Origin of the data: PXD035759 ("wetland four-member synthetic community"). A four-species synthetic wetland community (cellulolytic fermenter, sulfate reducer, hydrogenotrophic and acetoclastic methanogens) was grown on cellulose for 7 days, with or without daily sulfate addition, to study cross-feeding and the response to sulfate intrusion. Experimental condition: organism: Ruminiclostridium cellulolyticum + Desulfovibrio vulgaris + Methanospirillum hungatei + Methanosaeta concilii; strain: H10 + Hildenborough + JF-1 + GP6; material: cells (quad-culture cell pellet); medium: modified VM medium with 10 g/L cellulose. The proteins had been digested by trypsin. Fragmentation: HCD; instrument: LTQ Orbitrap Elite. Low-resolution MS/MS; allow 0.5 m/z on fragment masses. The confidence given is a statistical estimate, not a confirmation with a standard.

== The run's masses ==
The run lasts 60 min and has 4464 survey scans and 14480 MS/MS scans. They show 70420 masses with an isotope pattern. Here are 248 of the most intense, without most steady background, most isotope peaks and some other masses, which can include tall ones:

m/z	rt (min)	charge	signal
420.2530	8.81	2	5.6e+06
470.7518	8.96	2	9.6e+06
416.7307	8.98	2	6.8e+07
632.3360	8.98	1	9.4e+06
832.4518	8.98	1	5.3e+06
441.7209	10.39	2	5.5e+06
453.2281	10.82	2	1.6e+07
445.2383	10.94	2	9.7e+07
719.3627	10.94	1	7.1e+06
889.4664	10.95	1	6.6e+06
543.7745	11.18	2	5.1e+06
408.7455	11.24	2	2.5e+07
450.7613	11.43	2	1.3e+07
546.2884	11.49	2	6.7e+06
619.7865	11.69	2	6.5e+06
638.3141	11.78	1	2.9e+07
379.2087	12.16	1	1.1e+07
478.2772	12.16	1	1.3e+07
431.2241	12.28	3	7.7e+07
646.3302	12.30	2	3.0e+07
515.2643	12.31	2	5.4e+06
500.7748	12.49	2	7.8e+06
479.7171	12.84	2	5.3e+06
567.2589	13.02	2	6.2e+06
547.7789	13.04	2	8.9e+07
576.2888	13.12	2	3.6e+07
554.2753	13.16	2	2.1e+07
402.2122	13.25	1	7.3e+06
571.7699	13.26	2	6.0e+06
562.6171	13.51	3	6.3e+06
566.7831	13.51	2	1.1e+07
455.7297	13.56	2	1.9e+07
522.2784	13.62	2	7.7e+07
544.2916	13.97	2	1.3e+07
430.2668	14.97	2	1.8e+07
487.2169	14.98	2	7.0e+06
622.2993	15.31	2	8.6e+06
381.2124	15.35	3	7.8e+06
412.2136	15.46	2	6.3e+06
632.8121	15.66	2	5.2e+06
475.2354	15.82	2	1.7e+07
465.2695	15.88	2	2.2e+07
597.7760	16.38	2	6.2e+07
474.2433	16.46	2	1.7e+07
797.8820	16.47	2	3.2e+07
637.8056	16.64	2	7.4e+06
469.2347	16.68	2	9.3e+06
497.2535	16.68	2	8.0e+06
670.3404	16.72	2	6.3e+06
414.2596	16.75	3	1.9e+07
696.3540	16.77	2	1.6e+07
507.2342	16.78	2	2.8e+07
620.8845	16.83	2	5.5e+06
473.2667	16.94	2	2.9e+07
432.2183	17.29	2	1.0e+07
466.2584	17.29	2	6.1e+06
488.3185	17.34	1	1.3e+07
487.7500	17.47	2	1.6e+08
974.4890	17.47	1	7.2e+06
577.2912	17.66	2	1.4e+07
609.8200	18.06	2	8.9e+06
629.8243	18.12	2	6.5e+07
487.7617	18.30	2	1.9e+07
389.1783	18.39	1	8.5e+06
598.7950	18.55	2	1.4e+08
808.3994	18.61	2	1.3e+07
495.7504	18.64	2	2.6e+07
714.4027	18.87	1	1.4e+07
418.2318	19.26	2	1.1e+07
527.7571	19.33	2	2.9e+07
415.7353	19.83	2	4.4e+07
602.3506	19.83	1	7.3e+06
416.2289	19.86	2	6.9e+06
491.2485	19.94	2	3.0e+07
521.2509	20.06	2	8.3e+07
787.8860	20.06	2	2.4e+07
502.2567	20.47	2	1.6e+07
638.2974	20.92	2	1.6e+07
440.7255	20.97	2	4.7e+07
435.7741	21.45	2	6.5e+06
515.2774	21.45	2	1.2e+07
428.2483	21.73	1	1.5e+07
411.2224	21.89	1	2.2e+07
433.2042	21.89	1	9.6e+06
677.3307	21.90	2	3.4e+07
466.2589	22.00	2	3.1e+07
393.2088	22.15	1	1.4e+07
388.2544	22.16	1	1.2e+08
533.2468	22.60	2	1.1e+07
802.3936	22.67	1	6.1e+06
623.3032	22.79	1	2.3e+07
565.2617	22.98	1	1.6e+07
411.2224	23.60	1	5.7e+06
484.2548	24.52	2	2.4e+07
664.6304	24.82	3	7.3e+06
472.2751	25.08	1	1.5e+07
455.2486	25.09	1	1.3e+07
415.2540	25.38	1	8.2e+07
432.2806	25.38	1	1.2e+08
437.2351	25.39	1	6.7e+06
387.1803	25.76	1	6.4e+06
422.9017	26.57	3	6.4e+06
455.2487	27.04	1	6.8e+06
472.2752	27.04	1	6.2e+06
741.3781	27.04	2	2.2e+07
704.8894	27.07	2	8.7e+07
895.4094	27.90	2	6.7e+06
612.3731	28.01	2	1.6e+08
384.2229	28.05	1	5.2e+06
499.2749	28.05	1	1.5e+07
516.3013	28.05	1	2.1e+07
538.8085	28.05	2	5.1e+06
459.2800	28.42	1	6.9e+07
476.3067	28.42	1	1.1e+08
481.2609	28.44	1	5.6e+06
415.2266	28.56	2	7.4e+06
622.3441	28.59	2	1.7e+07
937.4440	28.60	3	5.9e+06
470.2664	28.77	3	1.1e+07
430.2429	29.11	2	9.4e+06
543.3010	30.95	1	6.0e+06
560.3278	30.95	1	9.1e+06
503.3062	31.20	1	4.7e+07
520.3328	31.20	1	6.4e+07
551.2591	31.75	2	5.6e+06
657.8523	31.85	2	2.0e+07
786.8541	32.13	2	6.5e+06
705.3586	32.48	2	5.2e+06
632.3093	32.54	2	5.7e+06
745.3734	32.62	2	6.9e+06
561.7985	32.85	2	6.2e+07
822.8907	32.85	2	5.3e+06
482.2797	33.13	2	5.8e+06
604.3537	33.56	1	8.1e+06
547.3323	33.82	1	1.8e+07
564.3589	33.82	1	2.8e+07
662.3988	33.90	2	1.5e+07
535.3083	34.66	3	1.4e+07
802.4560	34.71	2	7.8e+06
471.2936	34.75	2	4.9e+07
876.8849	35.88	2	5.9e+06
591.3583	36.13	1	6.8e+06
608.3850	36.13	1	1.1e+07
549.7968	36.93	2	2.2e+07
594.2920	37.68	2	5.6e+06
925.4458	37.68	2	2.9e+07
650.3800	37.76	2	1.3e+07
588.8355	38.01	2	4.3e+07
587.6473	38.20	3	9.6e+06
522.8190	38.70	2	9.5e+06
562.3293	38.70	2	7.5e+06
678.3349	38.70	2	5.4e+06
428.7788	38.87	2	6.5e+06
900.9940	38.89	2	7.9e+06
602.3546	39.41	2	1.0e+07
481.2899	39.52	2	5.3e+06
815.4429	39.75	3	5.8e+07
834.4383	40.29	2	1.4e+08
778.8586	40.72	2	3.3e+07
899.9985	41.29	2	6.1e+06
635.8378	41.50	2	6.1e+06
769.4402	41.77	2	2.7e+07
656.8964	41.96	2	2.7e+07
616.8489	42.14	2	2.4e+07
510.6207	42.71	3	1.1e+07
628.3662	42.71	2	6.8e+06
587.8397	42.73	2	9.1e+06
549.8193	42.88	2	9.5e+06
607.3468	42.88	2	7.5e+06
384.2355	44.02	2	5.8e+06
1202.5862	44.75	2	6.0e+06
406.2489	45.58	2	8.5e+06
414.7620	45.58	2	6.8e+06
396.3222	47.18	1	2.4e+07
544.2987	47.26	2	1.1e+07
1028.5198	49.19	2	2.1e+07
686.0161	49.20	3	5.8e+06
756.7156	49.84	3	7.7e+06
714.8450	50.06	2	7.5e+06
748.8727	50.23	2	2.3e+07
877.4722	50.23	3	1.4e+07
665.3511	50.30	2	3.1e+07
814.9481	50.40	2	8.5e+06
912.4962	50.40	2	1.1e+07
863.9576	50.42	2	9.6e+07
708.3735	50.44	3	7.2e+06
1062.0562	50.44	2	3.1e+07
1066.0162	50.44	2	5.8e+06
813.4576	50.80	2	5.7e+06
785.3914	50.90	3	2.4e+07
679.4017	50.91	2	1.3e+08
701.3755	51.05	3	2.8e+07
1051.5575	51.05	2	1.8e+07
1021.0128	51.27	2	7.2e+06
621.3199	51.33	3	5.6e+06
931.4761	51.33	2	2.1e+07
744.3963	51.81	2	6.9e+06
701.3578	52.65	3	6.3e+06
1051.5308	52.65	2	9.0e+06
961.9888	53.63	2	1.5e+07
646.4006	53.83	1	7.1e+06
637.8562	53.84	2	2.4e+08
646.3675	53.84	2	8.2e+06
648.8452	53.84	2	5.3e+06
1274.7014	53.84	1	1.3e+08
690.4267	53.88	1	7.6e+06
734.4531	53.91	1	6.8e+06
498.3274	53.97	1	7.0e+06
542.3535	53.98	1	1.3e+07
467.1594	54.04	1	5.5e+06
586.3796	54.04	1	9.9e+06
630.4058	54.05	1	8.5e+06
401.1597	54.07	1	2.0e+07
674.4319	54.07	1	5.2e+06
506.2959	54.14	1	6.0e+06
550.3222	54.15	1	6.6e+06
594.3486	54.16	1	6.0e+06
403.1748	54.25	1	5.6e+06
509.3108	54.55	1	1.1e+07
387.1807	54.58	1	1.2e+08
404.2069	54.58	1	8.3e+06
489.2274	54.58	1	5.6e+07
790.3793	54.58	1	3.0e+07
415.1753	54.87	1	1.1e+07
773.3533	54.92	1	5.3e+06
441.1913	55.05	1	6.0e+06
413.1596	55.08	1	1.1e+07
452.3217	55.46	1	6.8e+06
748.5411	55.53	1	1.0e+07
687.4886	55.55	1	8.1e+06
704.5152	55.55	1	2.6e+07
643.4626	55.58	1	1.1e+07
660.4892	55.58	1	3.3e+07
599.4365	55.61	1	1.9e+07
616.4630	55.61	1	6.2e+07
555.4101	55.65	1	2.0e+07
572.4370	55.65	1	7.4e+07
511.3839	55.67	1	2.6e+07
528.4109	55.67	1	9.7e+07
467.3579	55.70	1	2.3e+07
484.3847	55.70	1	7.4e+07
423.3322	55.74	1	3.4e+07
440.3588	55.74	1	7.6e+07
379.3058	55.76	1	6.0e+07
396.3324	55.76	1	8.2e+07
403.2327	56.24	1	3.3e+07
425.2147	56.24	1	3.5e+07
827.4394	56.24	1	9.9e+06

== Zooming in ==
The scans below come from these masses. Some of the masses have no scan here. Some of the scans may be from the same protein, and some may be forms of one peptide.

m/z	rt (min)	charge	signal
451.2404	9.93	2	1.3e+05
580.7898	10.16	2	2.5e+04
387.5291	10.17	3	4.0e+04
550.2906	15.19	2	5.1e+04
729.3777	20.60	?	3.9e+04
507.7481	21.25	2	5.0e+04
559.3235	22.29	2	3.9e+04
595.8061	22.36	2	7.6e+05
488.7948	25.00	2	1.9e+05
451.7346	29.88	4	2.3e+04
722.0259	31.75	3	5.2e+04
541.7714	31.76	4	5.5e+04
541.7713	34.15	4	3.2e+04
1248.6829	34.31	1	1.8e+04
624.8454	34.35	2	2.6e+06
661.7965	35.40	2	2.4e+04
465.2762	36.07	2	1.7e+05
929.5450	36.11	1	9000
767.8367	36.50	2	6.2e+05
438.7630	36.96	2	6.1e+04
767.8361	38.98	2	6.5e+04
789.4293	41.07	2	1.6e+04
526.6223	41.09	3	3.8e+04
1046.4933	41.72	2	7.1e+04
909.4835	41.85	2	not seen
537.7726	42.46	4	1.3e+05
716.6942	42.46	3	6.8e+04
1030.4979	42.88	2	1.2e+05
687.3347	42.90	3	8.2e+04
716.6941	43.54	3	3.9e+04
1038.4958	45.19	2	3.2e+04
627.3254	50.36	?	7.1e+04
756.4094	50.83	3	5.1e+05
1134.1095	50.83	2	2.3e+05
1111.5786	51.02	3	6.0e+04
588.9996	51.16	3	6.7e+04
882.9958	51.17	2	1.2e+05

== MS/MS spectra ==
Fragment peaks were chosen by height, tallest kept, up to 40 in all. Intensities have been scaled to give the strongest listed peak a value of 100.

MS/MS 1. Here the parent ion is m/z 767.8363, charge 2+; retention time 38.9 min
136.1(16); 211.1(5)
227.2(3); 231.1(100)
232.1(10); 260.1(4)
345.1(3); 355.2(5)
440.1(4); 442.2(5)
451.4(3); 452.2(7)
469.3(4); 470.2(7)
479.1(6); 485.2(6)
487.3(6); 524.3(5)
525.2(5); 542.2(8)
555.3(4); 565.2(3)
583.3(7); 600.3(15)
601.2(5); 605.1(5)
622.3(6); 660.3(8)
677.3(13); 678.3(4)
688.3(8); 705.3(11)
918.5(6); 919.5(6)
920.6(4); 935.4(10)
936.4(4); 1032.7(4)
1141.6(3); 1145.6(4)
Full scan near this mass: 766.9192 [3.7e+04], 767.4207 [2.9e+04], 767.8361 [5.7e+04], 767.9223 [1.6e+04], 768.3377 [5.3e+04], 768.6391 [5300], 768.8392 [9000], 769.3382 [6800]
Identified fragments:
- y2+, 231.1
- Y immonium, 136.1
- b6+, 600.3
- y9+, 935.4
- b6-NH3+, 583.3
- b5-NH3+, 470.2
- b5+, 487.3
- y6+, 622.3
- b6+ isotope, 601.2
- b4-H2O+, 355.2
- b5-H2O+, 469.3
- y9+ isotope, 936.4
- b3+, 260.1
- b12+, 1141.6
- y4+, 451.4
- a4+, 345.1
- y5+, 565.2
Interpretation: DGSLNIPESGNGYPD
Probability: 99%
From: Glucanase (Ccel_0732, B8I7V4)

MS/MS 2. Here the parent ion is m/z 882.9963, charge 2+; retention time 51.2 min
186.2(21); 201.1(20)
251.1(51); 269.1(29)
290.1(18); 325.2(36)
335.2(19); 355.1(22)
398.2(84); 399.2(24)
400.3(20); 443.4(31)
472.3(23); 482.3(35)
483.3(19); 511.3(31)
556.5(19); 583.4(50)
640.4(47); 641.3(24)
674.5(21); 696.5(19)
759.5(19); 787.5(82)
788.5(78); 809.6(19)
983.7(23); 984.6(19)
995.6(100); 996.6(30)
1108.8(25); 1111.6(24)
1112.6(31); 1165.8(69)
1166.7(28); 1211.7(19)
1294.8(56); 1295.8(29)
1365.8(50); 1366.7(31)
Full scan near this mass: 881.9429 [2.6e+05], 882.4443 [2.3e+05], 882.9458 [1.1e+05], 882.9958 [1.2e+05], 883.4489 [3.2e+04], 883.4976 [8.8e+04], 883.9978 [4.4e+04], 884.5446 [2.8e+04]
Identified fragments:
- y9+, 995.6
- y11+, 1165.8
- y12+, 1294.8
- y13+, 1365.8
- y5+, 583.4
- y4+, 482.3
- y13+ isotope, 1366.7
- y9+ isotope, 996.6
- b4-H2O+, 269.1
- y12+ isotope, 1295.8
- y11+ isotope, 1166.7
- y10+, 1108.8
- y13-H2O++, 674.5
- b5+, 400.3
- y7+, 809.6
- y6+, 696.5
Interpretation: GGTALAEGIGELITPLPR
Probability: 99%
From: 4-diphosphocytidyl-2-C-methyl-D-erythritol kinase (ispE, B8I3T3)

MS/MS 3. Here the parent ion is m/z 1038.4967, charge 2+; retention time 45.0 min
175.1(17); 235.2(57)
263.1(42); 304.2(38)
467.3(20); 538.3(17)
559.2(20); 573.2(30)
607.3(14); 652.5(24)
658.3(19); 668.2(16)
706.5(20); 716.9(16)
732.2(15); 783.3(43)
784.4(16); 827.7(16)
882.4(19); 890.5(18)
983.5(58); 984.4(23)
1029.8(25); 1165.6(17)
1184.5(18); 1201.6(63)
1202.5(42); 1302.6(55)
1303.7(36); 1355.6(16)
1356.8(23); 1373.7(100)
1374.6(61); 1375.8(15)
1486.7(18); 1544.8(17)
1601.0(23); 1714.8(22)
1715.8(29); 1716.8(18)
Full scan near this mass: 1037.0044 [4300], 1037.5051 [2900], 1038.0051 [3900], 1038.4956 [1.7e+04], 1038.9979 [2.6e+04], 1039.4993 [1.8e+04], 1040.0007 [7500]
Identified fragments:
- y11+, 1373.7
- y9+, 1201.6
- y11+ isotope, 1374.6
- y8+, 983.5
- a2+, 235.2
- y10+, 1302.6
- y6+, 783.3
- b2+, 263.1
- y9+ isotope, 1202.5
- y2+, 304.2
- y10+ isotope, 1303.7
- b6-NH3+, 573.2
- y15+ isotope, 1715.8
- parent-H2O++, 1029.8
- y5+, 652.5
- y14+, 1601.0
- y8+ isotope, 984.4
- y15+, 1714.8
- y3+, 467.3
- y7+, 882.4
- y9-NH3+, 1184.5
- y12+, 1486.7
- y4+, 538.3
- y1+, 175.1
- y6+ isotope, 784.4
- y11-H2O+, 1355.6
Interpretation: YVVNGGIATW(diox)TVMNAYER
Probability: 90%
From: Glucanase (Ccel_0732, B8I7V4)

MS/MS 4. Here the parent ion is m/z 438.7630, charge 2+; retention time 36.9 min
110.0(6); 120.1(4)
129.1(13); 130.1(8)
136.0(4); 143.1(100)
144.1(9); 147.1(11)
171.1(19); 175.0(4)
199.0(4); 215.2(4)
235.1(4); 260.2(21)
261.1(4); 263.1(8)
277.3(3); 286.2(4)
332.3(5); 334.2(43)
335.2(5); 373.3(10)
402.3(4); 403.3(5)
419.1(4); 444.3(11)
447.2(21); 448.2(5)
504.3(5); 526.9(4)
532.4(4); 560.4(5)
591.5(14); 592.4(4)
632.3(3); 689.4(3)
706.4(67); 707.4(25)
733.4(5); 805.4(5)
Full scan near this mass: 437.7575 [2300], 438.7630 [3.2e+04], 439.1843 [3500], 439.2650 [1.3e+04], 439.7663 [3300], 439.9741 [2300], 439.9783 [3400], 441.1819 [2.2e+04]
Identified fragments:
- a2+, 143.1
- y6+, 706.4
- y6+ isotope, 707.4
- y2+, 260.2
- b2+, 171.1
- y5+, 591.5
- y1-H2O+, 129.1
- y1+, 147.1
- y4+, 444.3
- y3+, 373.3
- y7+, 805.4
- b5+, 504.3
- y7++, 403.3
- F immonium, 120.1
- y5+ isotope, 592.4
- b3+, 286.2
- y6-NH3+, 689.4
Interpretation: AVDFALLK
Probability: 70%
Close rivals: AVDFAILK (prob. 30%)
Leucine and isoleucine cannot be told apart here.
From: Glucanase (Ccel_0732, B8I7V4)

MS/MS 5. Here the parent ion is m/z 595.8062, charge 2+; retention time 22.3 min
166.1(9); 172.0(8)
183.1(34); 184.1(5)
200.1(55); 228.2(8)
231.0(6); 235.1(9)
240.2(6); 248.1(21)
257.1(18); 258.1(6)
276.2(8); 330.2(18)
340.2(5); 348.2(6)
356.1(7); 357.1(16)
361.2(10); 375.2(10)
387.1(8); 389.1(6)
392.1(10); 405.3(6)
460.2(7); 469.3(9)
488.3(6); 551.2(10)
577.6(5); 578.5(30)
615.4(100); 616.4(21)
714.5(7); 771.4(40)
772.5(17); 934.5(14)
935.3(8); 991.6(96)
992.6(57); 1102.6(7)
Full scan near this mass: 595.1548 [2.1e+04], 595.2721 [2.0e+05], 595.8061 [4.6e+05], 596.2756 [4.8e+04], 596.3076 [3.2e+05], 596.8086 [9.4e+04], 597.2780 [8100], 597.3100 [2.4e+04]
Identified fragments:
- y5+, 615.4
- y9+, 991.6
- y9+ isotope, 992.6
- b2+, 200.1
- y7+, 771.4
- b2-NH3+, 183.1
- y5+ isotope, 616.4
- b3+, 257.1
- y7+ isotope, 772.5
- y8+, 934.5
- a4+, 392.1
- y2+, 276.2
- a2+, 172.0
- y8+ isotope, 935.3
- y3-H2O+, 387.1
- y6+, 714.5
- y10-NH3+, 1102.6
- b5-NH3+, 460.2
- y3+, 405.3
- b3-NH3+, 240.2
Interpretation: AQGYGVPLEEK
Probability: 65%
Close rivals: AQGYGVPIEEK (prob. 35%)
Leucine and isoleucine cannot be told apart here.
From: Glucanase (Ccel_0732, B8I7V4)

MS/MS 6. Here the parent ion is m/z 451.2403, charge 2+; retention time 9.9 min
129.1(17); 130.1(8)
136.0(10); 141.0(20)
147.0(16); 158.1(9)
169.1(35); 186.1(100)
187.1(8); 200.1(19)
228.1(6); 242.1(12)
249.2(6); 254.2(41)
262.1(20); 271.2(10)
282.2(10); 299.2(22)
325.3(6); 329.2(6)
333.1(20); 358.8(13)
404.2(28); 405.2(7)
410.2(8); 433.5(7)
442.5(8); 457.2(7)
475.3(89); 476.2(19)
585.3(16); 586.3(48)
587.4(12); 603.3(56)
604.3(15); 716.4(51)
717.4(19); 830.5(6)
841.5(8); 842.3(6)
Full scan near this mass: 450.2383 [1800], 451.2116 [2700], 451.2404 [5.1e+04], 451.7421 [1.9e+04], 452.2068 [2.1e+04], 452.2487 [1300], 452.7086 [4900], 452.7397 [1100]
Identified fragments:
- b2+, 186.1
- y5+, 475.3
- y6+, 603.3
- y7+, 716.4
- y6-NH3+, 586.3
- b2-NH3+, 169.1
- y4+, 404.2
- b3+, 299.2
- y3+, 333.1
- y2+, 262.1
- y5+ isotope, 476.2
- y7+ isotope, 717.4
- y1-H2O+, 129.1
- y6-H2O+, 585.3
- y1+, 147.0
- y6+ isotope, 604.3
- y7++, 358.8
- y6-NH3+ isotope, 587.4
- a3+, 271.2
- b3-NH3+, 282.2
- a2+, 158.1
- parent-H2O++, 442.5
- b4-NH3+, 410.2
- y4+ isotope, 405.2
- y5-H2O+, 457.2
- y8+, 830.5
Interpretation: ANIQAAADK
Probability: 99%
From: Glucanase (Ccel_0732, B8I7V4)

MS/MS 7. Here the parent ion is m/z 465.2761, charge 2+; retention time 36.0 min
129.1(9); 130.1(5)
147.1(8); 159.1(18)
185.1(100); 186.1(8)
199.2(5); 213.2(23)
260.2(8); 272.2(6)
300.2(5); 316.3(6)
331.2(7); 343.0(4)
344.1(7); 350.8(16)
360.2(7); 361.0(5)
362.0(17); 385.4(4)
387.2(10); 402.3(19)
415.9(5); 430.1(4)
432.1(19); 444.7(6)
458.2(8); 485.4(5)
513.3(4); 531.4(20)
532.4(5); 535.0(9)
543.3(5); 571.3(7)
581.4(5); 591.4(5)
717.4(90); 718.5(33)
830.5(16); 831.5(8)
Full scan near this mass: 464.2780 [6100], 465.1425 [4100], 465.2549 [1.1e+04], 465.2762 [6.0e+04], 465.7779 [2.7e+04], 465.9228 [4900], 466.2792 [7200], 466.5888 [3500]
Identified fragments:
- a2+, 185.1
- y6+, 717.4
- y6+ isotope, 718.5
- b2+, 213.2
- y5+, 531.4
- y4+, 402.3
- W immonium, 159.1
- y7+, 830.5
- y1-H2O+, 129.1
- y7+ isotope, 831.5
- y1+, 147.1
- y2+, 260.2
- y3+, 331.2
- a5+, 571.3
- y7++, 415.9
- y5+ isotope, 532.4
- b5-H2O+, 581.4
- y5-H2O+, 513.3
Interpretation: VLWEAALK
Probability: 99%
From: Phosphoribosyltransferase (Ccel_0414, B8I5Y1)

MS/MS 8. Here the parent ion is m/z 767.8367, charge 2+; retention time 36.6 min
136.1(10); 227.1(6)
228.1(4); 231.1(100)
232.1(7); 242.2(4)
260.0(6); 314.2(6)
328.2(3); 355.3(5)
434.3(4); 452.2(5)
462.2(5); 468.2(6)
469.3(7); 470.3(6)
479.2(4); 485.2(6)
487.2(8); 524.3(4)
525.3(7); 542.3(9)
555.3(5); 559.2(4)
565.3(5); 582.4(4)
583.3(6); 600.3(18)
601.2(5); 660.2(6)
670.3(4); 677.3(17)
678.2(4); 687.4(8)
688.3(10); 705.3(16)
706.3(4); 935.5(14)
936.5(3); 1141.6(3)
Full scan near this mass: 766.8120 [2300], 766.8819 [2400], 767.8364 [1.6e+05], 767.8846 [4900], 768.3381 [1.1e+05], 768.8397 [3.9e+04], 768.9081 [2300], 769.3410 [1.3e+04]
The same precursor as scan 1, but 2 min earlier. Shared peaks include scan 1's b3+, b5+, b6+, b12+, y2+, y5+ and y9+.
Identified fragments:
- y2+, 231.1
- b6+, 600.3
- y9+, 935.5
- Y immonium, 136.1
- b5+, 487.2
- b5-H2O+, 469.3
- b3+, 260.0
- b6-NH3+, 583.3
- b4-H2O+, 355.3
- y5+, 565.3
- b6+ isotope, 601.2
- b3-H2O+, 242.2
- b6-H2O+, 582.4
- y9+ isotope, 936.5
- b12+, 1141.6
Interpretation: DGSLNIPESGNGYPD
Probability: 90%
From: Glucanase (Ccel_0732, B8I7V4)

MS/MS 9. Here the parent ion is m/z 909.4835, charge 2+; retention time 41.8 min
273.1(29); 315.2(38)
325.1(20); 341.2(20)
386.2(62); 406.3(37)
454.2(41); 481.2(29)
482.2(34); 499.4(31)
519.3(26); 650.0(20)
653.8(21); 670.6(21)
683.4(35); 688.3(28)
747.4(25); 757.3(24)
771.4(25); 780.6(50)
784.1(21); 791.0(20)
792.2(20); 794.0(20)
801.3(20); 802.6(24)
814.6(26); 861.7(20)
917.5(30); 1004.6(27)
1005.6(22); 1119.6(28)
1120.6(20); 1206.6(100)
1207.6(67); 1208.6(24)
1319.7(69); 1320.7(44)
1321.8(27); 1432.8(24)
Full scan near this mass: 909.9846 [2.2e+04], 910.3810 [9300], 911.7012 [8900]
Identified fragments:
- y12+, 1206.6
- y13+, 1319.7
- y12+ isotope, 1207.6
- b4+, 386.2
- y13+ isotope, 1320.7
- b3+, 315.2
- y4+, 406.3
- b5-NH3+, 482.2
- b5+, 499.4
- y9+, 917.5
- b5-H2O+, 481.2
- y11+, 1119.6
- y10+, 1004.6
- y5+, 519.3
- b8+, 814.6
- y7+, 747.4
- y14+, 1432.8
- y10+ isotope, 1005.6
- y11+ isotope, 1120.6
Interpretation: LSNALLSDSGLNNITASK
Probability: 99%
From: Flagellar hook-associated protein 1 (Ccel_0094, B8I4C8)

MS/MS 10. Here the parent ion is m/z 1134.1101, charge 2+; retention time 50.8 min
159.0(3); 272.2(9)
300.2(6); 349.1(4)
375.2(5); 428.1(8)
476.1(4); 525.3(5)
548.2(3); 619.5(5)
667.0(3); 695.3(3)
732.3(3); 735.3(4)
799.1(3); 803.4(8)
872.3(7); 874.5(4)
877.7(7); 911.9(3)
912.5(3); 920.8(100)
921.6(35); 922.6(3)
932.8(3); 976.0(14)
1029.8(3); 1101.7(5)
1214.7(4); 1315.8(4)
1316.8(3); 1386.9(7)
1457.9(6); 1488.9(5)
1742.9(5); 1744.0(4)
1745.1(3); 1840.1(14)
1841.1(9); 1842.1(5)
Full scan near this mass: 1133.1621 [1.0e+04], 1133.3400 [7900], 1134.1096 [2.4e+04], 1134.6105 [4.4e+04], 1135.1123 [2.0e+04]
Identified fragments:
- y19++, 920.8
- y19+, 1840.1
- y20-H2O++ or y20-NH3++, 976.0
- y19+ isotope, 1841.1
- a2+, 272.2
- b3+, 428.1
- y8+, 803.4
- y14+, 1386.9
- y18++, 872.3
- b2+, 300.2
- y15+, 1457.9
- y6+, 619.5
- y11+, 1101.7
- y18+, 1742.9
- b4+, 525.3
- y12+, 1214.7
- y13+, 1315.8
- y3+, 349.1
- y9+, 874.5
- y18+ isotope, 1744.0
- y5+, 548.2
- y7+, 732.3
- y13+ isotope, 1316.8
Interpretation: WLQPPSTAATLNLAAIAAQSSR
Probability: 99%
From: Glucanase (Ccel_0732, B8I7V4)

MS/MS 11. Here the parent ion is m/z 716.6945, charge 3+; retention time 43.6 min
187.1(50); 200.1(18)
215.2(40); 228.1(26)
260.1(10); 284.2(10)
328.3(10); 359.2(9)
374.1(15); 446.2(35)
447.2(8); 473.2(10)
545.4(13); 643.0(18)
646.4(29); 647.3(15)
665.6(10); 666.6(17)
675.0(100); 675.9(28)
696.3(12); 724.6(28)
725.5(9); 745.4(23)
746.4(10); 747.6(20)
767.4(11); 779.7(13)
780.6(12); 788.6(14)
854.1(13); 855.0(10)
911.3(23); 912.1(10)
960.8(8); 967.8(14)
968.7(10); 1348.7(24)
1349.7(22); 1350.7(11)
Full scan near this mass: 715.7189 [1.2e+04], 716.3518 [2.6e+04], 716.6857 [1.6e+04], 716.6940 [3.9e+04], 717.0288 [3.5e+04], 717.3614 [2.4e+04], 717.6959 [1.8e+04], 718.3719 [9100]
Identified fragments:
- y13++, 675.0
- a2+, 187.1
- b2+, 215.2
- y14++, 724.6
- y13+, 1348.7
- y17++, 911.3
- y13+ isotope, 1349.7
- y18++, 967.8
- y15++, 788.6
- a5+, 545.4
- y16++, 854.1
- y6+, 696.3
- y7+, 767.4
- y2+, 284.2
- b3+, 328.3
Interpretation: TLLNMQVPAGNELAGM(ox)AHHK
Probability: 99%
From: Glucanase (Ccel_0732, B8I7V4)

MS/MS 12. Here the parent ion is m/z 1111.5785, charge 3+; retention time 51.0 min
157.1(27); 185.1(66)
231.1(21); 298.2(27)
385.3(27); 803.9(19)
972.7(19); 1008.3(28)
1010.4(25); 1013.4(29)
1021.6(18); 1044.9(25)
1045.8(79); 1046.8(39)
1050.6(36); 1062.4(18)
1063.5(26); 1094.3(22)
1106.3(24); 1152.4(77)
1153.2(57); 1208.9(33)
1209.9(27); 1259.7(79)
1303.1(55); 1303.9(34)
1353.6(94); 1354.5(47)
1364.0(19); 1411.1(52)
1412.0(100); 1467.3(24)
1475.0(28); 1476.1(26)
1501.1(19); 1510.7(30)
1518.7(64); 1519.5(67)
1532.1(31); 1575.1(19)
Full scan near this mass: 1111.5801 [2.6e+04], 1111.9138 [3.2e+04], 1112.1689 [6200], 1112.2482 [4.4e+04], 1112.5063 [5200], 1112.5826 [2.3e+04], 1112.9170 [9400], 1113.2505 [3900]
Identified fragments:
- y26++, 1353.6
- y20++, 1045.8
- y22++, 1152.4
- b2+, 185.1
- y29++, 1518.7
- y25++, 1303.1
- y27++, 1411.1
- y30+++, 1050.6
- y23++, 1208.9
- b10-NH3+, 1013.4
- y28++, 1475.0
- b3+, 298.2
- a2+, 157.1
- b4+, 385.3
- y19++, 1010.4
- y13+, 1364.0
- y15++, 803.9
- y30++, 1575.1
Interpretation: ALLSQDTSTINVANADINKDGSIDAVDFALLK
Probability: 90%
From: Glucanase (Ccel_0732, B8I7V4)

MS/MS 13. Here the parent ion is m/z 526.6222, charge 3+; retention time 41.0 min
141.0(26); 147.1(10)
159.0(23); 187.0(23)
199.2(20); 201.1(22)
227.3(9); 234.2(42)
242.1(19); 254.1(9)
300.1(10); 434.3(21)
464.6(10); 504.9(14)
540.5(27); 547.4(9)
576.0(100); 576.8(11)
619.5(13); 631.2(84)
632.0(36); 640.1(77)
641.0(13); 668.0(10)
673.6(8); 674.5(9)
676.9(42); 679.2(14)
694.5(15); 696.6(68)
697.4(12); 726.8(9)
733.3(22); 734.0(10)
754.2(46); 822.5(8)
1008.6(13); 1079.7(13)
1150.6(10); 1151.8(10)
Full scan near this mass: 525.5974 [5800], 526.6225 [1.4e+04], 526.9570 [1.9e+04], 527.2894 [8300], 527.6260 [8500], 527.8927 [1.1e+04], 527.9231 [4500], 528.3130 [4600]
Identified fragments:
- y11++, 576.0
- y12++, 640.1
- y13++, 696.6
- y14++, 754.2
- y2+, 234.2
- y10++, 540.5
- a2+, 159.0
- b2+, 187.0
- y4+, 434.3
- y6+, 694.5
- y9++, 504.9
- y9+, 1008.6
- y10+, 1079.7
- y1+, 147.1
- y11+, 1150.6
- y13+++, 464.6
- b3+, 300.1
- y5+, 547.4
- y7+, 822.5
Interpretation: AN(deam)IQAAADKFISISK
Probability: 98%
From: Glucanase (Ccel_0732, B8I7V4)

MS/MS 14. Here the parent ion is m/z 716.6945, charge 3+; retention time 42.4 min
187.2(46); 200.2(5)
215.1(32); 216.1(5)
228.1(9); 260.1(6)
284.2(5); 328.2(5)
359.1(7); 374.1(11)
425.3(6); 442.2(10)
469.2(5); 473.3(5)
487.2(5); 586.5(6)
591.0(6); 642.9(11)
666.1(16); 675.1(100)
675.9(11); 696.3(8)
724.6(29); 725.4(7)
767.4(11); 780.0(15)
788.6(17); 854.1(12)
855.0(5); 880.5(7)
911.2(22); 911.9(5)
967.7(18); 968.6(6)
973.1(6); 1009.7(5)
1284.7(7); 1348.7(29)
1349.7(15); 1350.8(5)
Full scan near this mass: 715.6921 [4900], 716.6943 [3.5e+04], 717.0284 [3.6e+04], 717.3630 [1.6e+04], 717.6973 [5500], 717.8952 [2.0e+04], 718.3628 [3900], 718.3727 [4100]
The same precursor as scan 11. The peaks in common include scan 11's y7+, y13+, y13++, y14++, y15++, y16++, y17++ and y18++.
Identified fragments:
- y13++, 675.1
- a2+, 187.2
- b2+, 215.1
- y13+, 1348.7
- y14++, 724.6
- y17++, 911.2
- y18++, 967.7
- y15++, 788.6
- y13-H2O++, 666.1
- y13+ isotope, 1349.7
- y16++, 854.1
- y7+, 767.4
- b4+, 442.2
- y6+, 696.3
- b9+, 968.6
- b4-NH3+, 425.3
- y11++, 591.0
- b3+, 328.2
- y2+, 284.2
- y9+, 1009.7
Interpretation: TLLNMQVPAGNELAGM(ox)AHHK
Probability: 99%
From: Glucanase (Ccel_0732, B8I7V4)

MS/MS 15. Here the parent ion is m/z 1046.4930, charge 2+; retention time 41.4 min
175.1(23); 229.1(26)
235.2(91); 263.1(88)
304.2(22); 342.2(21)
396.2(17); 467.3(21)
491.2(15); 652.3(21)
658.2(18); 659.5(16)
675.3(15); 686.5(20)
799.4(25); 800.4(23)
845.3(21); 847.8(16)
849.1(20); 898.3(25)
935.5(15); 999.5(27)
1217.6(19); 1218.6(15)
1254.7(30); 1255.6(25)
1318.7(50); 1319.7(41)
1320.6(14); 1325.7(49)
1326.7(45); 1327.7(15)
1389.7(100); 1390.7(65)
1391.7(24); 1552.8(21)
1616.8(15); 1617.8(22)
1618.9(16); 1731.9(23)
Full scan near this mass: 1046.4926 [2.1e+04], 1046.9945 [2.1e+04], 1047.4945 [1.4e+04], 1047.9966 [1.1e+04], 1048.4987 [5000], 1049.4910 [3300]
Relative to scan 3, the neutral mass is about 15.99 Da heavier. Shared peaks include scan 3's b2+, y1+, y2+, y3+ and y5+. Moved by the same mass: scan 3's y6+ to 799.4, y7+ to 898.3, y8+ to 999.5, y9+ to 1217.6, y10+ to 1318.7.
Identified fragments:
- y11+, 1389.7
- a2+, 235.2
- b2+, 263.1
- y11+ isotope, 1390.7
- y10+, 1318.7
- y10+ isotope, 1319.7
- y8+, 999.5
- y7+, 898.3
- y6+, 799.4
- y1+, 175.1
- y2+, 304.2
- y3+, 467.3
- y5+, 652.3
- b7-NH3+ or y11-H2O++, 686.5
- y9+, 1217.6
- y14+, 1616.8
- y9+ isotope, 1218.6
Interpretation: YVVNGGIATW(diox)TVM(ox)NAYER
Probability: 90%
From: Glucanase (Ccel_0732, B8I7V4)

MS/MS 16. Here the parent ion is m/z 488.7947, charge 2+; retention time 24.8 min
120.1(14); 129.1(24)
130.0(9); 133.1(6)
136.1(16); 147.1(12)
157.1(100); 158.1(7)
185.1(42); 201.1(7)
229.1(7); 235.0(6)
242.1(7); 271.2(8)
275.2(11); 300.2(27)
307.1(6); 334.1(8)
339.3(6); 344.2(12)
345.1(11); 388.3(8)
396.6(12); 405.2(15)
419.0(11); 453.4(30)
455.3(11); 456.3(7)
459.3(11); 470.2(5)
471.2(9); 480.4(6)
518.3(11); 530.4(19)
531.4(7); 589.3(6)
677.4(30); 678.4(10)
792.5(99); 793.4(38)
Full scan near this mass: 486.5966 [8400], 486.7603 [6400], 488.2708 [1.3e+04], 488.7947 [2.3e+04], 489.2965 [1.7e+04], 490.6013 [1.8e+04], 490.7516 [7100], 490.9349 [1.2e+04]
Identified fragments:
- a2+, 157.1
- y7+, 792.5
- b2+, 185.1
- y7+ isotope, 793.4
- y8++, 453.4
- y6+, 677.4
- b3+, 300.2
- y1-H2O+, 129.1
- y5+, 530.4
- F immonium, 120.1
- y1+, 147.1
- b5+, 518.3
- y2+, 275.2
- y4+, 459.3
- y6+ isotope, 678.4
- y3+, 388.3
- y5+ isotope, 531.4
- y6++, 339.3
- b6+, 589.3
Interpretation: ALDFAALKK
Probability: 99%
From: Glucanase (Ccel_0732, B8I7V4)

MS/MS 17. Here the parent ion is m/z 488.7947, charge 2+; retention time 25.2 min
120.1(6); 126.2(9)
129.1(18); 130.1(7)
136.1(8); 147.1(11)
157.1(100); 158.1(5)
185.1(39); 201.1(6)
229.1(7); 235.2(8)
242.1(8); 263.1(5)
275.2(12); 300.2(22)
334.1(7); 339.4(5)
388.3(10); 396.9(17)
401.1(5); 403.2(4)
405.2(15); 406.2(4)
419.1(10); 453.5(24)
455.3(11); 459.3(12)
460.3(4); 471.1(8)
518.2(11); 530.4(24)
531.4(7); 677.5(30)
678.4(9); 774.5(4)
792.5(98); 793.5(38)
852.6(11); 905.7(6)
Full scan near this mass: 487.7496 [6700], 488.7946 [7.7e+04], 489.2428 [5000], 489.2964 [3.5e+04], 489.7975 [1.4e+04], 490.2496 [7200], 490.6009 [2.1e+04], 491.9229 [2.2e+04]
Same precursor as scan 16 and at about the same time. The peaks in common include scan 16's y2+, y3+, y4+, y5+, y6+, y6++, y7+ and y8++.
Identified fragments:
- a2+, 157.1
- y7+, 792.5
- b2+, 185.1
- y7+ isotope, 793.5
- y6+, 677.5
- y5+, 530.4
- y8++, 453.5
- b3+, 300.2
- y1-H2O+, 129.1
- y7++, 396.9
- y4+, 459.3
- y2+, 275.2
- b5+, 518.2
- y1+, 147.1
- y3+, 388.3
- y6+ isotope, 678.4
- y5+ isotope, 531.4
- F immonium, 120.1
- y8+, 905.7
- y6++, 339.4
- y4+ isotope, 460.3
- y7-H2O+, 774.5
Interpretation: ALDFAALKK
Probability: 99%
From: Glucanase (Ccel_0732, B8I7V4)

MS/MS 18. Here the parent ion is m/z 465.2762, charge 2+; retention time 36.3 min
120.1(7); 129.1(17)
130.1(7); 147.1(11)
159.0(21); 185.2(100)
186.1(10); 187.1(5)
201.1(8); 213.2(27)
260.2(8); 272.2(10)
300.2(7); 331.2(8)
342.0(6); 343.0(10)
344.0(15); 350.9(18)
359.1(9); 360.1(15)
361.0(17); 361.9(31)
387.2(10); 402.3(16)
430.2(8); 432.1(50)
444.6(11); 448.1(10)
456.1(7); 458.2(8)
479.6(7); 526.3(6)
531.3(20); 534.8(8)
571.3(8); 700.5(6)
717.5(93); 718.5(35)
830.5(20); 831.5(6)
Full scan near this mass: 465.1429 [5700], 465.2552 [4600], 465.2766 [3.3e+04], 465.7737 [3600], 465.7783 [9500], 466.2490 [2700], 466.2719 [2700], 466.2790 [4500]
Same precursor as scan 7 and at about the same time. Shared peaks include that scan's b2+, y1+, y2+, y3+, y4+, y5+, y6+ and y7+.
Identified fragments:
- a2+, 185.2
- y6+, 717.5
- y6+ isotope, 718.5
- b2+, 213.2
- W immonium, 159.0
- y7+, 830.5
- y5+, 531.3
- y1-H2O+, 129.1
- y4+, 402.3
- y1+, 147.1
- y3+, 331.2
- y2+, 260.2
- y7+ isotope, 831.5
- y6-NH3+, 700.5
Interpretation: VLWEAALK
Probability: 99%
From: Phosphoribosyltransferase (Ccel_0414, B8I5Y1)

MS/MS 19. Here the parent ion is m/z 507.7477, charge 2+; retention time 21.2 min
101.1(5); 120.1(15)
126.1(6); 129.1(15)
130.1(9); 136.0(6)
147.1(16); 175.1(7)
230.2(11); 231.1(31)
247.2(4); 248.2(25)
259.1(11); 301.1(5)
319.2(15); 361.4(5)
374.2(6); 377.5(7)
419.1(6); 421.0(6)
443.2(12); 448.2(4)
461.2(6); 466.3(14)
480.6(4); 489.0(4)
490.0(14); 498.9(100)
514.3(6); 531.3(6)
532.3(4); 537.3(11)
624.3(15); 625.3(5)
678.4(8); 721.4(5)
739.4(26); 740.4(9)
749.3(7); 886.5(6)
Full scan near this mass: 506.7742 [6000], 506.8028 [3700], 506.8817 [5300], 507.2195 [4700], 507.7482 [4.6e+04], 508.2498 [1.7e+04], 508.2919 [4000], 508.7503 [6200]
Identified fragments:
- parent-H2O++, 498.9
- y2-NH3+, 231.1
- y7+, 739.4
- y2+, 248.2
- y1+, 147.1
- y1-H2O+, 129.1
- y6+, 624.3
- y3+, 319.2
- F immonium, 120.1
- y4+, 466.3
- b2-NH3+, 259.1
- y5+, 537.3
- y2-H2O+, 230.2
- y7+ isotope, 740.4
- b6-H2O+, 678.4
- b7-H2O+, 749.3
- b3-NH3+, 374.2
- b4-NH3+, 461.2
- y8+, 886.5
- b5-H2O+, 531.3
- a1+, 101.1
- y7-H2O+, 721.4
- y3-H2O+, 301.1
- y6+ isotope, 625.3
- y4-H2O+, 448.2
Interpretation: QFDSAFATK
Probability: 99%
From: Glucanase (Ccel_0732, B8I7V4)

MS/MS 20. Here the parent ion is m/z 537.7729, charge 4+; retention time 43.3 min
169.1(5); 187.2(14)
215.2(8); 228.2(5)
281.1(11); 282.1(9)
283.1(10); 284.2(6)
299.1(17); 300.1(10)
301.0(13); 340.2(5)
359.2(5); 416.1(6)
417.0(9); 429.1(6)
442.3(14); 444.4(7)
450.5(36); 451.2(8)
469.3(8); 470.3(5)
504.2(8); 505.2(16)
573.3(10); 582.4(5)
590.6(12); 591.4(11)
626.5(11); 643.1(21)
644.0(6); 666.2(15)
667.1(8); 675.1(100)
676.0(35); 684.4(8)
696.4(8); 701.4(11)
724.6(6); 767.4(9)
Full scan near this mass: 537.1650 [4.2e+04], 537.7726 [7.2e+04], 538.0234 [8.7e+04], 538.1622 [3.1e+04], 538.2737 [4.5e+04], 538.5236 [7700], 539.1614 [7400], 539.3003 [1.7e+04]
Same neutral mass as scan 11, in a different charge state and at about the same time. Shared peaks include scan 11's b2+, y6+, y7+, y13++ and y14++.
Identified fragments:
- y13++, 675.1
- y13+++, 450.5
- a2+, 187.2
- b4+, 442.3
- y12++, 626.5
- b6+, 701.4
- b5+, 573.3
- y7+, 767.4
- y6+, 696.4
- b2+, 215.2
- b6-NH3+, 684.4
- y14++, 724.6
Interpretation: TLLNMQVPAGNELAGM(ox)AHHK
Probability: 98%
From: Glucanase (Ccel_0732, B8I7V4)

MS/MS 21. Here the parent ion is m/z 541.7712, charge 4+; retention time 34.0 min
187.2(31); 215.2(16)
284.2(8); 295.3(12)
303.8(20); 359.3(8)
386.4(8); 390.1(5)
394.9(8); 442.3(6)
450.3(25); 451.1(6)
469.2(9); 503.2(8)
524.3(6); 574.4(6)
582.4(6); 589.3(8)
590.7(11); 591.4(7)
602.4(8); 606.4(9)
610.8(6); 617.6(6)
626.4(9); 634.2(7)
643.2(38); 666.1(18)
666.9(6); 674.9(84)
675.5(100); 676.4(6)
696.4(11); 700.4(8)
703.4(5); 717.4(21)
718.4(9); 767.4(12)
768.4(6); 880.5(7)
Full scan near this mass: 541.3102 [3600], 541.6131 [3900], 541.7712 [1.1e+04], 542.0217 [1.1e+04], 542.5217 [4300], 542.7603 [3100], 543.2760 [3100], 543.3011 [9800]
Relative to scan 20, this peptide measures about 15.99 Da heavier. The peaks in common include that scan's b2+, b4+, y6+, y7+, y12++, y13++ and y13+++. Shifted by that mass: that scan's b5+ to 589.3, b6+ to 717.4.
Identified fragments:
- y13++, 674.9
- b12++, 643.2
- a2+, 187.2
- y13+++, 450.3
- b6+, 717.4
- b2+, 215.2
- b5++, 295.3
- y7+, 767.4
- y6+, 696.4
- y11++, 590.7
- y12++, 626.4
- b6+ isotope, 718.4
- b6++, 359.3
- b5+, 589.3
- y2+, 284.2
- b6-NH3+, 700.4
- y8+, 880.5
- b4+, 442.3
- y7+ isotope, 768.4
Interpretation: TLLNM(ox)QVPAGNELAGM(ox)AHHK
Probability: 98%
From: Glucanase (Ccel_0732, B8I7V4)

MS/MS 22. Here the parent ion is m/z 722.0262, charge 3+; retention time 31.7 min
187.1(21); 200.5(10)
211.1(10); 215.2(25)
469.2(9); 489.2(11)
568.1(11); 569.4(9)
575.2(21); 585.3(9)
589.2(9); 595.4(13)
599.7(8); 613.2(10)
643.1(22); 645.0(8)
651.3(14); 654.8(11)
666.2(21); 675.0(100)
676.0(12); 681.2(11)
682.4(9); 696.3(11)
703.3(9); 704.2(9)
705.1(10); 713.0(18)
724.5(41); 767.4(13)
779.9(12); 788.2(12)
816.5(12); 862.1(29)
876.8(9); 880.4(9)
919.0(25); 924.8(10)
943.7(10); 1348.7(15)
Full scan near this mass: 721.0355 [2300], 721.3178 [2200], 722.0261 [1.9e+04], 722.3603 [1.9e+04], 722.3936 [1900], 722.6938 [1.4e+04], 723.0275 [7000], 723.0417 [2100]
Same neutral mass as scan 21, in a different charge state, but 2 min earlier. Recurring here: scan 21's b2+, b5+, b12++, y6+, y7+, y8+ and y13++.
Identified fragments:
- y13++, 675.0
- y14++, 724.5
- y16++, 862.1
- y17++, 919.0
- b2+, 215.2
- b12++, 643.1
- a2+, 187.1
- y16+++, 575.2
- y13+, 1348.7
- y7+, 767.4
- y15-NH3++ or y15-H2O++, 779.9
- b7+, 816.5
- y15++, 788.2
- y6+, 696.3
- y3++, 211.1
- y17+++, 613.2
- y8+, 880.4
- b5+, 589.2
Interpretation: TLLNM(ox)QVPAGNELAGM(ox)AHHK
Probability: 99%
From: Glucanase (Ccel_0732, B8I7V4)

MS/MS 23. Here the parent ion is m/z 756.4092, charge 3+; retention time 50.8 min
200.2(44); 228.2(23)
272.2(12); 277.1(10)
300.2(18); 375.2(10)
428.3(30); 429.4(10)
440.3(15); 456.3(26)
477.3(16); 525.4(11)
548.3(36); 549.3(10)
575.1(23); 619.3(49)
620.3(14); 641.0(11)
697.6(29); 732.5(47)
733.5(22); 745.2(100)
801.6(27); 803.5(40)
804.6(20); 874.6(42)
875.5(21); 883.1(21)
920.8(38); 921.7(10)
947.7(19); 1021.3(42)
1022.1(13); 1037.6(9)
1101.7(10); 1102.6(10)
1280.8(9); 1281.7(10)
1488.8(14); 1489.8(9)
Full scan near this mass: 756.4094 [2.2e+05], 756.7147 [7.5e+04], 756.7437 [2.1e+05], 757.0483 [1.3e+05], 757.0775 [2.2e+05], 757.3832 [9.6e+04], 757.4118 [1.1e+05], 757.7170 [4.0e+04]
Same neutral mass as scan 10, in a different charge state and at about the same time. Shared peaks include scan 10's b4+, y5+, y6+, y7+, y8+, y9+, y11+ and y19++.
Identified fragments:
- y6+, 619.3
- y7+, 732.5
- y9+, 874.6
- y8+, 803.5
- y19++, 920.8
- y5+, 548.3
- b3+, 428.3
- b13++, 697.6
- b11-H2O++, 575.1
- y7+ isotope, 733.5
- y9+ isotope, 875.5
- y8+ isotope, 804.6
- b2+, 300.2
- y4+, 477.3
- y6+ isotope, 620.3
- a2+, 272.2
- b12++, 641.0
- b4+, 525.4
- y11+, 1101.7
- y5+ isotope, 549.3
- b3+ isotope, 429.4
- b12+, 1280.8
Interpretation: WLQPPSTAATLNLAAIAAQSSR
Probability: 99%
From: Glucanase (Ccel_0732, B8I7V4)

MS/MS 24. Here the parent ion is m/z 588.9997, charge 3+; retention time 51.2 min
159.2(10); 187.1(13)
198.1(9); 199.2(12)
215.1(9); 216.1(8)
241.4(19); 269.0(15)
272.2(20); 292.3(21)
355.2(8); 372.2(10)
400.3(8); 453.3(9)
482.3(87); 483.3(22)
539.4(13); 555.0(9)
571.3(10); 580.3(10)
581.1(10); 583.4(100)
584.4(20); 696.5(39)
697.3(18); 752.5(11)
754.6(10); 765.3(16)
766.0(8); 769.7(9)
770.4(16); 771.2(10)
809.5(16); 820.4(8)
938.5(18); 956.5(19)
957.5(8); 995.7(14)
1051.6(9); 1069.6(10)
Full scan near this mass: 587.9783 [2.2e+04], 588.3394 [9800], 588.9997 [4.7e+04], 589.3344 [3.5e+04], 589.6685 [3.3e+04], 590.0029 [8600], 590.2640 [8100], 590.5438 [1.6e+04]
The same neutral mass as scan 2, in a different charge state and at about the same time. The peaks in common include scan 2's b5+, y4+, y5+, y6+ and y9+.
Identified fragments:
- y5+, 583.4
- y4+, 482.3
- y6+, 696.5
- y4+ isotope, 483.3
- y5++, 292.3
- y5+ isotope, 584.4
- y2+, 272.2
- b11+, 956.5
- y8+, 938.5
- y6+ isotope, 697.3
- b9+, 770.4
- y7+ or b10-H2O+, 809.5
- y9+, 995.7
- a5+, 372.2
- b9+ isotope, 771.2
- b12+, 1069.6
- b6-H2O+, 453.3
- y10++, 555.0
- b3-H2O+, 198.1
- b5+, 400.3
- b11+ isotope, 957.5
Interpretation: GGTALAEGIGELITPLPR
Probability: 99%
From: 4-diphosphocytidyl-2-C-methyl-D-erythritol kinase (ispE, B8I3T3)

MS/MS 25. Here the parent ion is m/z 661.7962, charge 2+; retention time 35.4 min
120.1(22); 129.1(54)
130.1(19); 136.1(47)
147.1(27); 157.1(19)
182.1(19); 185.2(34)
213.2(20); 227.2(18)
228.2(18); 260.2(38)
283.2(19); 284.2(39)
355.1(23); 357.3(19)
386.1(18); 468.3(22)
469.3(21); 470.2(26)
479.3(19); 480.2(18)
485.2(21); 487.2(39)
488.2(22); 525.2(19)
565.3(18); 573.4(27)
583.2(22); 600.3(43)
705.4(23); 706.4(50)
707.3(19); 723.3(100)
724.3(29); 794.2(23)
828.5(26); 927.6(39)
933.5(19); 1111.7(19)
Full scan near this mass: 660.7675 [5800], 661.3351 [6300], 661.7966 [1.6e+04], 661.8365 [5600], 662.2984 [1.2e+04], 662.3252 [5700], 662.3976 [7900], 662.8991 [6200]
Against scan 1, the neutral mass is about 212.08 Da lighter. The peaks in common include scan 1's b3+, b5+ and b6+. Shifted by that mass: that scan's y9+ to 723.3 (y7+ here).
Identified fragments:
- y7+, 723.3
- Y immonium, 136.1
- b6+, 600.3
- b5+, 487.2
- b3+, 260.2
- y7+ isotope, 724.3
- b5-NH3+, 470.2
- b4-H2O+, 355.1
- y7-H2O+, 705.4
- b6-NH3+, 583.2
- y1+, 182.1
- y5-H2O+, 479.3
Interpretation: DGSLNIPESGNGY
Probability: 90%
From: Glucanase (Ccel_0732, B8I7V4)

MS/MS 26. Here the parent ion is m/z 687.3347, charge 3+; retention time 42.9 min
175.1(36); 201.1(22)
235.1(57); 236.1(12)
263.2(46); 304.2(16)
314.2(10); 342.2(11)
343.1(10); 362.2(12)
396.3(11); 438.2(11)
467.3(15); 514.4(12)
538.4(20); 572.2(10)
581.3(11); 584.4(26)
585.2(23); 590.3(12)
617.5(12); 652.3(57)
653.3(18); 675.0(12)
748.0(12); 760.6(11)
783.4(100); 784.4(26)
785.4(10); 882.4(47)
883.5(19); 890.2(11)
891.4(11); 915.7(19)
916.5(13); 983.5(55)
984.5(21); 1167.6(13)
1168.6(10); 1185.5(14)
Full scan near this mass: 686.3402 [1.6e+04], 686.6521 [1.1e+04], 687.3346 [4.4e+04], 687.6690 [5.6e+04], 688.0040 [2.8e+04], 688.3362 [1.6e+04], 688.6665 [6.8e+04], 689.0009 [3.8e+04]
Relative to scan 15, the neutral mass is about 31.99 Da lighter. Shared peaks include that scan's b2+, y1+, y2+, y3+ and y5+. Shifted by that mass: that scan's y9+ to 1185.5.
Identified fragments:
- y6+, 783.4
- a2+, 235.1
- y5+, 652.3
- y8+, 983.5
- y7+, 882.4
- b2+, 263.2
- y1+, 175.1
- y9-H2O++, 584.4
- y6+ isotope, 784.4
- y8+ isotope, 984.5
- y4+, 538.4
- y7+ isotope, 883.5
- y5+ isotope, 653.3
- y2+, 304.2
- y3+, 467.3
- y9+, 1185.5
- y9-H2O+, 1167.6
- b3+, 362.2
- b6+, 590.3
- b9++, 438.2
- y9-H2O+ isotope, 1168.6
- b6-H2O+, 572.2
Interpretation: YVVNGGIATW(ox)TVMNAYER
Probability: 99%
From: Glucanase (Ccel_0732, B8I7V4)

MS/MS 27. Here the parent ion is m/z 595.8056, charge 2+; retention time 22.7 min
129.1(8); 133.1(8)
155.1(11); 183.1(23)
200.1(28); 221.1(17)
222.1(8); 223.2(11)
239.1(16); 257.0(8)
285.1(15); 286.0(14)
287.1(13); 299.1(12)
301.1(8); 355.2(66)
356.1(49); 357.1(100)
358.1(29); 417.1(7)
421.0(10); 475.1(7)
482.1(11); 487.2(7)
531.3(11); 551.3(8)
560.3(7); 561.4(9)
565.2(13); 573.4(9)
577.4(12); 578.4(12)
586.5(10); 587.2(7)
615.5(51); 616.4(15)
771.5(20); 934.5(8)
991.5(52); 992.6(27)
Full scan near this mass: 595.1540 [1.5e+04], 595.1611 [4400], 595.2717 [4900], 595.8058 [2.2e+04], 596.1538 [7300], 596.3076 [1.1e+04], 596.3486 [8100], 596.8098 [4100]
Identified fragments:
- y9+, 991.5
- y5+, 615.5
- b2+, 200.1
- y9+ isotope, 992.6
- b2-NH3+, 183.1
- y7+, 771.5
- b3-H2O+, 239.1
- y5+ isotope, 616.4
- b3+, 257.0
- y8+, 934.5
- y1-H2O+, 129.1
- y10++, 560.3
- y9-H2O++, 487.2
Interpretation: AQGYGVPLEEK
Probability: 65%
Close rivals: AQGYGVPIEEK (prob. 35%)
Leucine and isoleucine cannot be told apart here.
From: Glucanase (Ccel_0732, B8I7V4)

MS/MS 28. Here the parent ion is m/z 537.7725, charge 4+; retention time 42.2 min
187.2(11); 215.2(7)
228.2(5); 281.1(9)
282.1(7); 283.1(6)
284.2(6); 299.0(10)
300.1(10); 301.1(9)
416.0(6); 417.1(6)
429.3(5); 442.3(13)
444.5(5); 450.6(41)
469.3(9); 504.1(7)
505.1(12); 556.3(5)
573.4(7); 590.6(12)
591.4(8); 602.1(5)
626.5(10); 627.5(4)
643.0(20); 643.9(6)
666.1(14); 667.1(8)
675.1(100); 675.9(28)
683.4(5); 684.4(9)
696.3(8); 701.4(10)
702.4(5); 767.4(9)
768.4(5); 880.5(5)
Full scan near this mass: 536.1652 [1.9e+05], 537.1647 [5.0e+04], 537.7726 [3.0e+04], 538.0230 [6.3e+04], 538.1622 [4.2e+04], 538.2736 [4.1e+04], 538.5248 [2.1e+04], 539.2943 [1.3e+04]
The same neutral mass as scan 11, in a different charge state. The peaks in common include that scan's b2+, y6+, y7+ and y13++.
Identified fragments:
- y13++, 675.1
- y13+++, 450.6
- b4+, 442.3
- a2+, 187.2
- y12++, 626.5
- b6+, 701.4
- y7+, 767.4
- b6-NH3+, 684.4
- y6+, 696.3
- b5+, 573.4
- b2+, 215.2
- y7+ isotope, 768.4
- b6+ isotope, 702.4
- b5-NH3+, 556.3
Interpretation: TLLNMQVPAGNELAGM(ox)AHHK
Probability: 98%
From: Glucanase (Ccel_0732, B8I7V4)

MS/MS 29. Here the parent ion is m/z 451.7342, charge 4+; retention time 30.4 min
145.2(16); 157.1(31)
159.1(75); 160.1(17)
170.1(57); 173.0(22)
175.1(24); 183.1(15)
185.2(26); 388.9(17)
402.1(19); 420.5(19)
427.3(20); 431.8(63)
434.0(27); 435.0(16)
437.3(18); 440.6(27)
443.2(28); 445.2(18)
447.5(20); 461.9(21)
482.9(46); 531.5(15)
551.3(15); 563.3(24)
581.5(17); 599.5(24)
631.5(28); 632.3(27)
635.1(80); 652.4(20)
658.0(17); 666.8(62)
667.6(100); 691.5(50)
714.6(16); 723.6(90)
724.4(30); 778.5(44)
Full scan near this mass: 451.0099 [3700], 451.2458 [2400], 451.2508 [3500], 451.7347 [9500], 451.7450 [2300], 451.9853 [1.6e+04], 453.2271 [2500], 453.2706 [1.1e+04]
Identified fragments:
- y12++, 723.6
- W immonium, 159.1
- y11++, 666.8
- y12+++, 482.9
- y1-H2O+, 157.1
- y10++, 631.5
- y1+, 175.1
- parent-H2O++++, 447.5
- y11+++, 445.2
- y4+, 551.3
Interpretation: WTALAVRPDQDTM(ox)KR
Probability: 55%
Close rivals: another sequence or form (prob. 45%)
From: Glucanase (Ccel_0732, B8I7V4), if the peptide is right

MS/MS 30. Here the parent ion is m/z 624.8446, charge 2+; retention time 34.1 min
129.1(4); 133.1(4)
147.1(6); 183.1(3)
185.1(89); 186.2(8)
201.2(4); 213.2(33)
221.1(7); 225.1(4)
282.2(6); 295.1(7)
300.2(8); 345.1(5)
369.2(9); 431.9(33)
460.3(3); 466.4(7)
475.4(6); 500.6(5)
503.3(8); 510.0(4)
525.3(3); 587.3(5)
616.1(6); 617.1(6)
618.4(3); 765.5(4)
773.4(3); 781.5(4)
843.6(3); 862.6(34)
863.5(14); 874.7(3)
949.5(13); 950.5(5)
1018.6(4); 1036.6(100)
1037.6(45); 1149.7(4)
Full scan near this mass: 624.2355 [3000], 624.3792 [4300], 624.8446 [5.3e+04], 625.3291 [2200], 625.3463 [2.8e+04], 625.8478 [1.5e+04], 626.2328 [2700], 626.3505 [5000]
Identified fragments:
- y10+, 1036.6
- a2+, 185.1
- y10+ isotope, 1037.6
- y8+, 862.6
- y8++, 431.9
- b2+, 213.2
- y8+ isotope, 863.5
- y9+, 949.5
- b4-H2O+, 369.2
- y5+, 503.3
- b3+, 300.2
- parent-H2O++, 616.1
- y9++, 475.4
- b3-H2O+, 282.2
- y1+, 147.1
- y3+, 345.1
- y9+ isotope, 950.5
- y7+, 765.5
- y1-H2O+, 129.1
- y11+, 1149.7
- y10-H2O+, 1018.6
- y6+, 618.4
Interpretation: VISSPFDASVVK
Probability: 99%
From: Glucanase (Ccel_0732, B8I7V4)

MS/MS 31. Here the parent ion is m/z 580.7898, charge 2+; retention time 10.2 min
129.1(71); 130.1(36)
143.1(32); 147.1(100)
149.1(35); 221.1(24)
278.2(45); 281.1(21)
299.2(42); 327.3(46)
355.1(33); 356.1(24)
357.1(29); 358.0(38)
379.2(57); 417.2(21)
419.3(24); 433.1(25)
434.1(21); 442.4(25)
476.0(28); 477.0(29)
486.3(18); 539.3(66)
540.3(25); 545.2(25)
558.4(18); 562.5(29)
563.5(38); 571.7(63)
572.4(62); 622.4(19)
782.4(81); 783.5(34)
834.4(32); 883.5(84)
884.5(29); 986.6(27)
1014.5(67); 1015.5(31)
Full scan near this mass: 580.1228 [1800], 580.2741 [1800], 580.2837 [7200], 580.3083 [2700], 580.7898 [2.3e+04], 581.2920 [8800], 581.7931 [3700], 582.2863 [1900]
Identified fragments:
- y1+, 147.1
- b8+, 883.5
- b7+, 782.4
- y1-H2O+, 129.1
- b9+, 1014.5
- b5+, 539.3
- parent-H2O++, 571.7
- y3+, 379.2
- b3+, 327.3
- y2+, 278.2
- a3+, 299.2
- b7+ isotope, 783.5
- y7+, 834.4
- a2+, 143.1
- b9+ isotope, 1015.5
- b8+ isotope, 884.5
- b8++, 442.4
- b5+ isotope, 540.3
- y9++, 545.2
- y5+, 622.4
Interpretation: AVRPDQDTMK
Probability: 99%
From: Glucanase (Ccel_0732, B8I7V4)

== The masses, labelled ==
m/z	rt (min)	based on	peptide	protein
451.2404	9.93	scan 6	ANIQAAADK	Glucanase (B8I7V4)
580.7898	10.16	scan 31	AVRPDQDTMK	Glucanase (B8I7V4)
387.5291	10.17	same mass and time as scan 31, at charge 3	AVRPDQDTMK	Glucanase (B8I7V4)
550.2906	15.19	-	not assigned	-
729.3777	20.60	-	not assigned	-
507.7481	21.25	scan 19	QFDSAFATK	Glucanase (B8I7V4)
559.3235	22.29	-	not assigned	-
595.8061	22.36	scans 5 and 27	AQGYGVPLEEK (I or L uncertain)	Glucanase (B8I7V4)
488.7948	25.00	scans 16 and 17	ALDFAALKK	Glucanase (B8I7V4)
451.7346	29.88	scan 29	WTALAVRPDQDTM(ox)KR (uncertain)	Glucanase (B8I7V4), if the peptide is right
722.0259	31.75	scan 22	TLLNM(ox)QVPAGNELAGM(ox)AHHK	Glucanase (B8I7V4)
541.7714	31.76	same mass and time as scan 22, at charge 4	TLLNM(ox)QVPAGNELAGM(ox)AHHK	Glucanase (B8I7V4)
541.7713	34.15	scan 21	TLLNM(ox)QVPAGNELAGM(ox)AHHK	Glucanase (B8I7V4)
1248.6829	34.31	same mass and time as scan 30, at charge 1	VISSPFDASVVK	Glucanase (B8I7V4)
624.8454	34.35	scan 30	VISSPFDASVVK	Glucanase (B8I7V4)
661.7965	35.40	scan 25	DGSLNIPESGNGY	Glucanase (B8I7V4)
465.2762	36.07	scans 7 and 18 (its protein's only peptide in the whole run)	VLWEAALK	Phosphoribosyltransferase (B8I5Y1) (rests on one peptide)
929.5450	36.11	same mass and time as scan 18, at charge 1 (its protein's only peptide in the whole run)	VLWEAALK	Phosphoribosyltransferase (B8I5Y1) (rests on one peptide)
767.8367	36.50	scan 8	DGSLNIPESGNGYPD	Glucanase (B8I7V4)
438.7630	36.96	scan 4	AVDFALLK (I or L uncertain)	Glucanase (B8I7V4)
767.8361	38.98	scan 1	DGSLNIPESGNGYPD	Glucanase (B8I7V4)
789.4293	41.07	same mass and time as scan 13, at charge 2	AN(deam)IQAAADKFISISK	Glucanase (B8I7V4)
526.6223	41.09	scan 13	AN(deam)IQAAADKFISISK	Glucanase (B8I7V4)
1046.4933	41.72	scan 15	YVVNGGIATW(diox)TVM(ox)NAYER	Glucanase (B8I7V4)
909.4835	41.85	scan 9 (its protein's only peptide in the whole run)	LSNALLSDSGLNNITASK	Flagellar hook-associated protein 1 (B8I4C8) (rests on one peptide)
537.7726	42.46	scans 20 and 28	TLLNMQVPAGNELAGM(ox)AHHK	Glucanase (B8I7V4)
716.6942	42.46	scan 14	TLLNMQVPAGNELAGM(ox)AHHK	Glucanase (B8I7V4)
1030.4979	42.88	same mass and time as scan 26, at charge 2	YVVNGGIATW(ox)TVMNAYER	Glucanase (B8I7V4)
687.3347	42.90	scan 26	YVVNGGIATW(ox)TVMNAYER	Glucanase (B8I7V4)
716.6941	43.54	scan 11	TLLNMQVPAGNELAGM(ox)AHHK	Glucanase (B8I7V4)
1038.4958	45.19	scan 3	YVVNGGIATW(diox)TVMNAYER	Glucanase (B8I7V4)
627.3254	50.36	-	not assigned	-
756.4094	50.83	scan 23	WLQPPSTAATLNLAAIAAQSSR	Glucanase (B8I7V4)
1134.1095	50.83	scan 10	WLQPPSTAATLNLAAIAAQSSR	Glucanase (B8I7V4)
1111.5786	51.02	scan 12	ALLSQDTSTINVANADINKDGSIDAVDFALLK	Glucanase (B8I7V4)
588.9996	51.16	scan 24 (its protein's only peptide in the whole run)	GGTALAEGIGELITPLPR	ispE (rests on one peptide)
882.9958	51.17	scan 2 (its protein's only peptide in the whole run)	GGTALAEGIGELITPLPR	ispE (rests on one peptide)

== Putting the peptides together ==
- Scans 1, 3, 4, 5, 6, 8, 10, 11, 12, 13, 14, 15, 16, 17, 19, 20, 21, 22, 23, 25, 26, 27, 28, 30 and 31: 14 peptides of Glucanase (Ccel_0732, B8I7V4). These scans cover residues 382-399, 414-428, 439-458, 468-477, 479-500, 504-512, 627-664 and 836-876 of its 885 residues. Scan 29 may belong here too.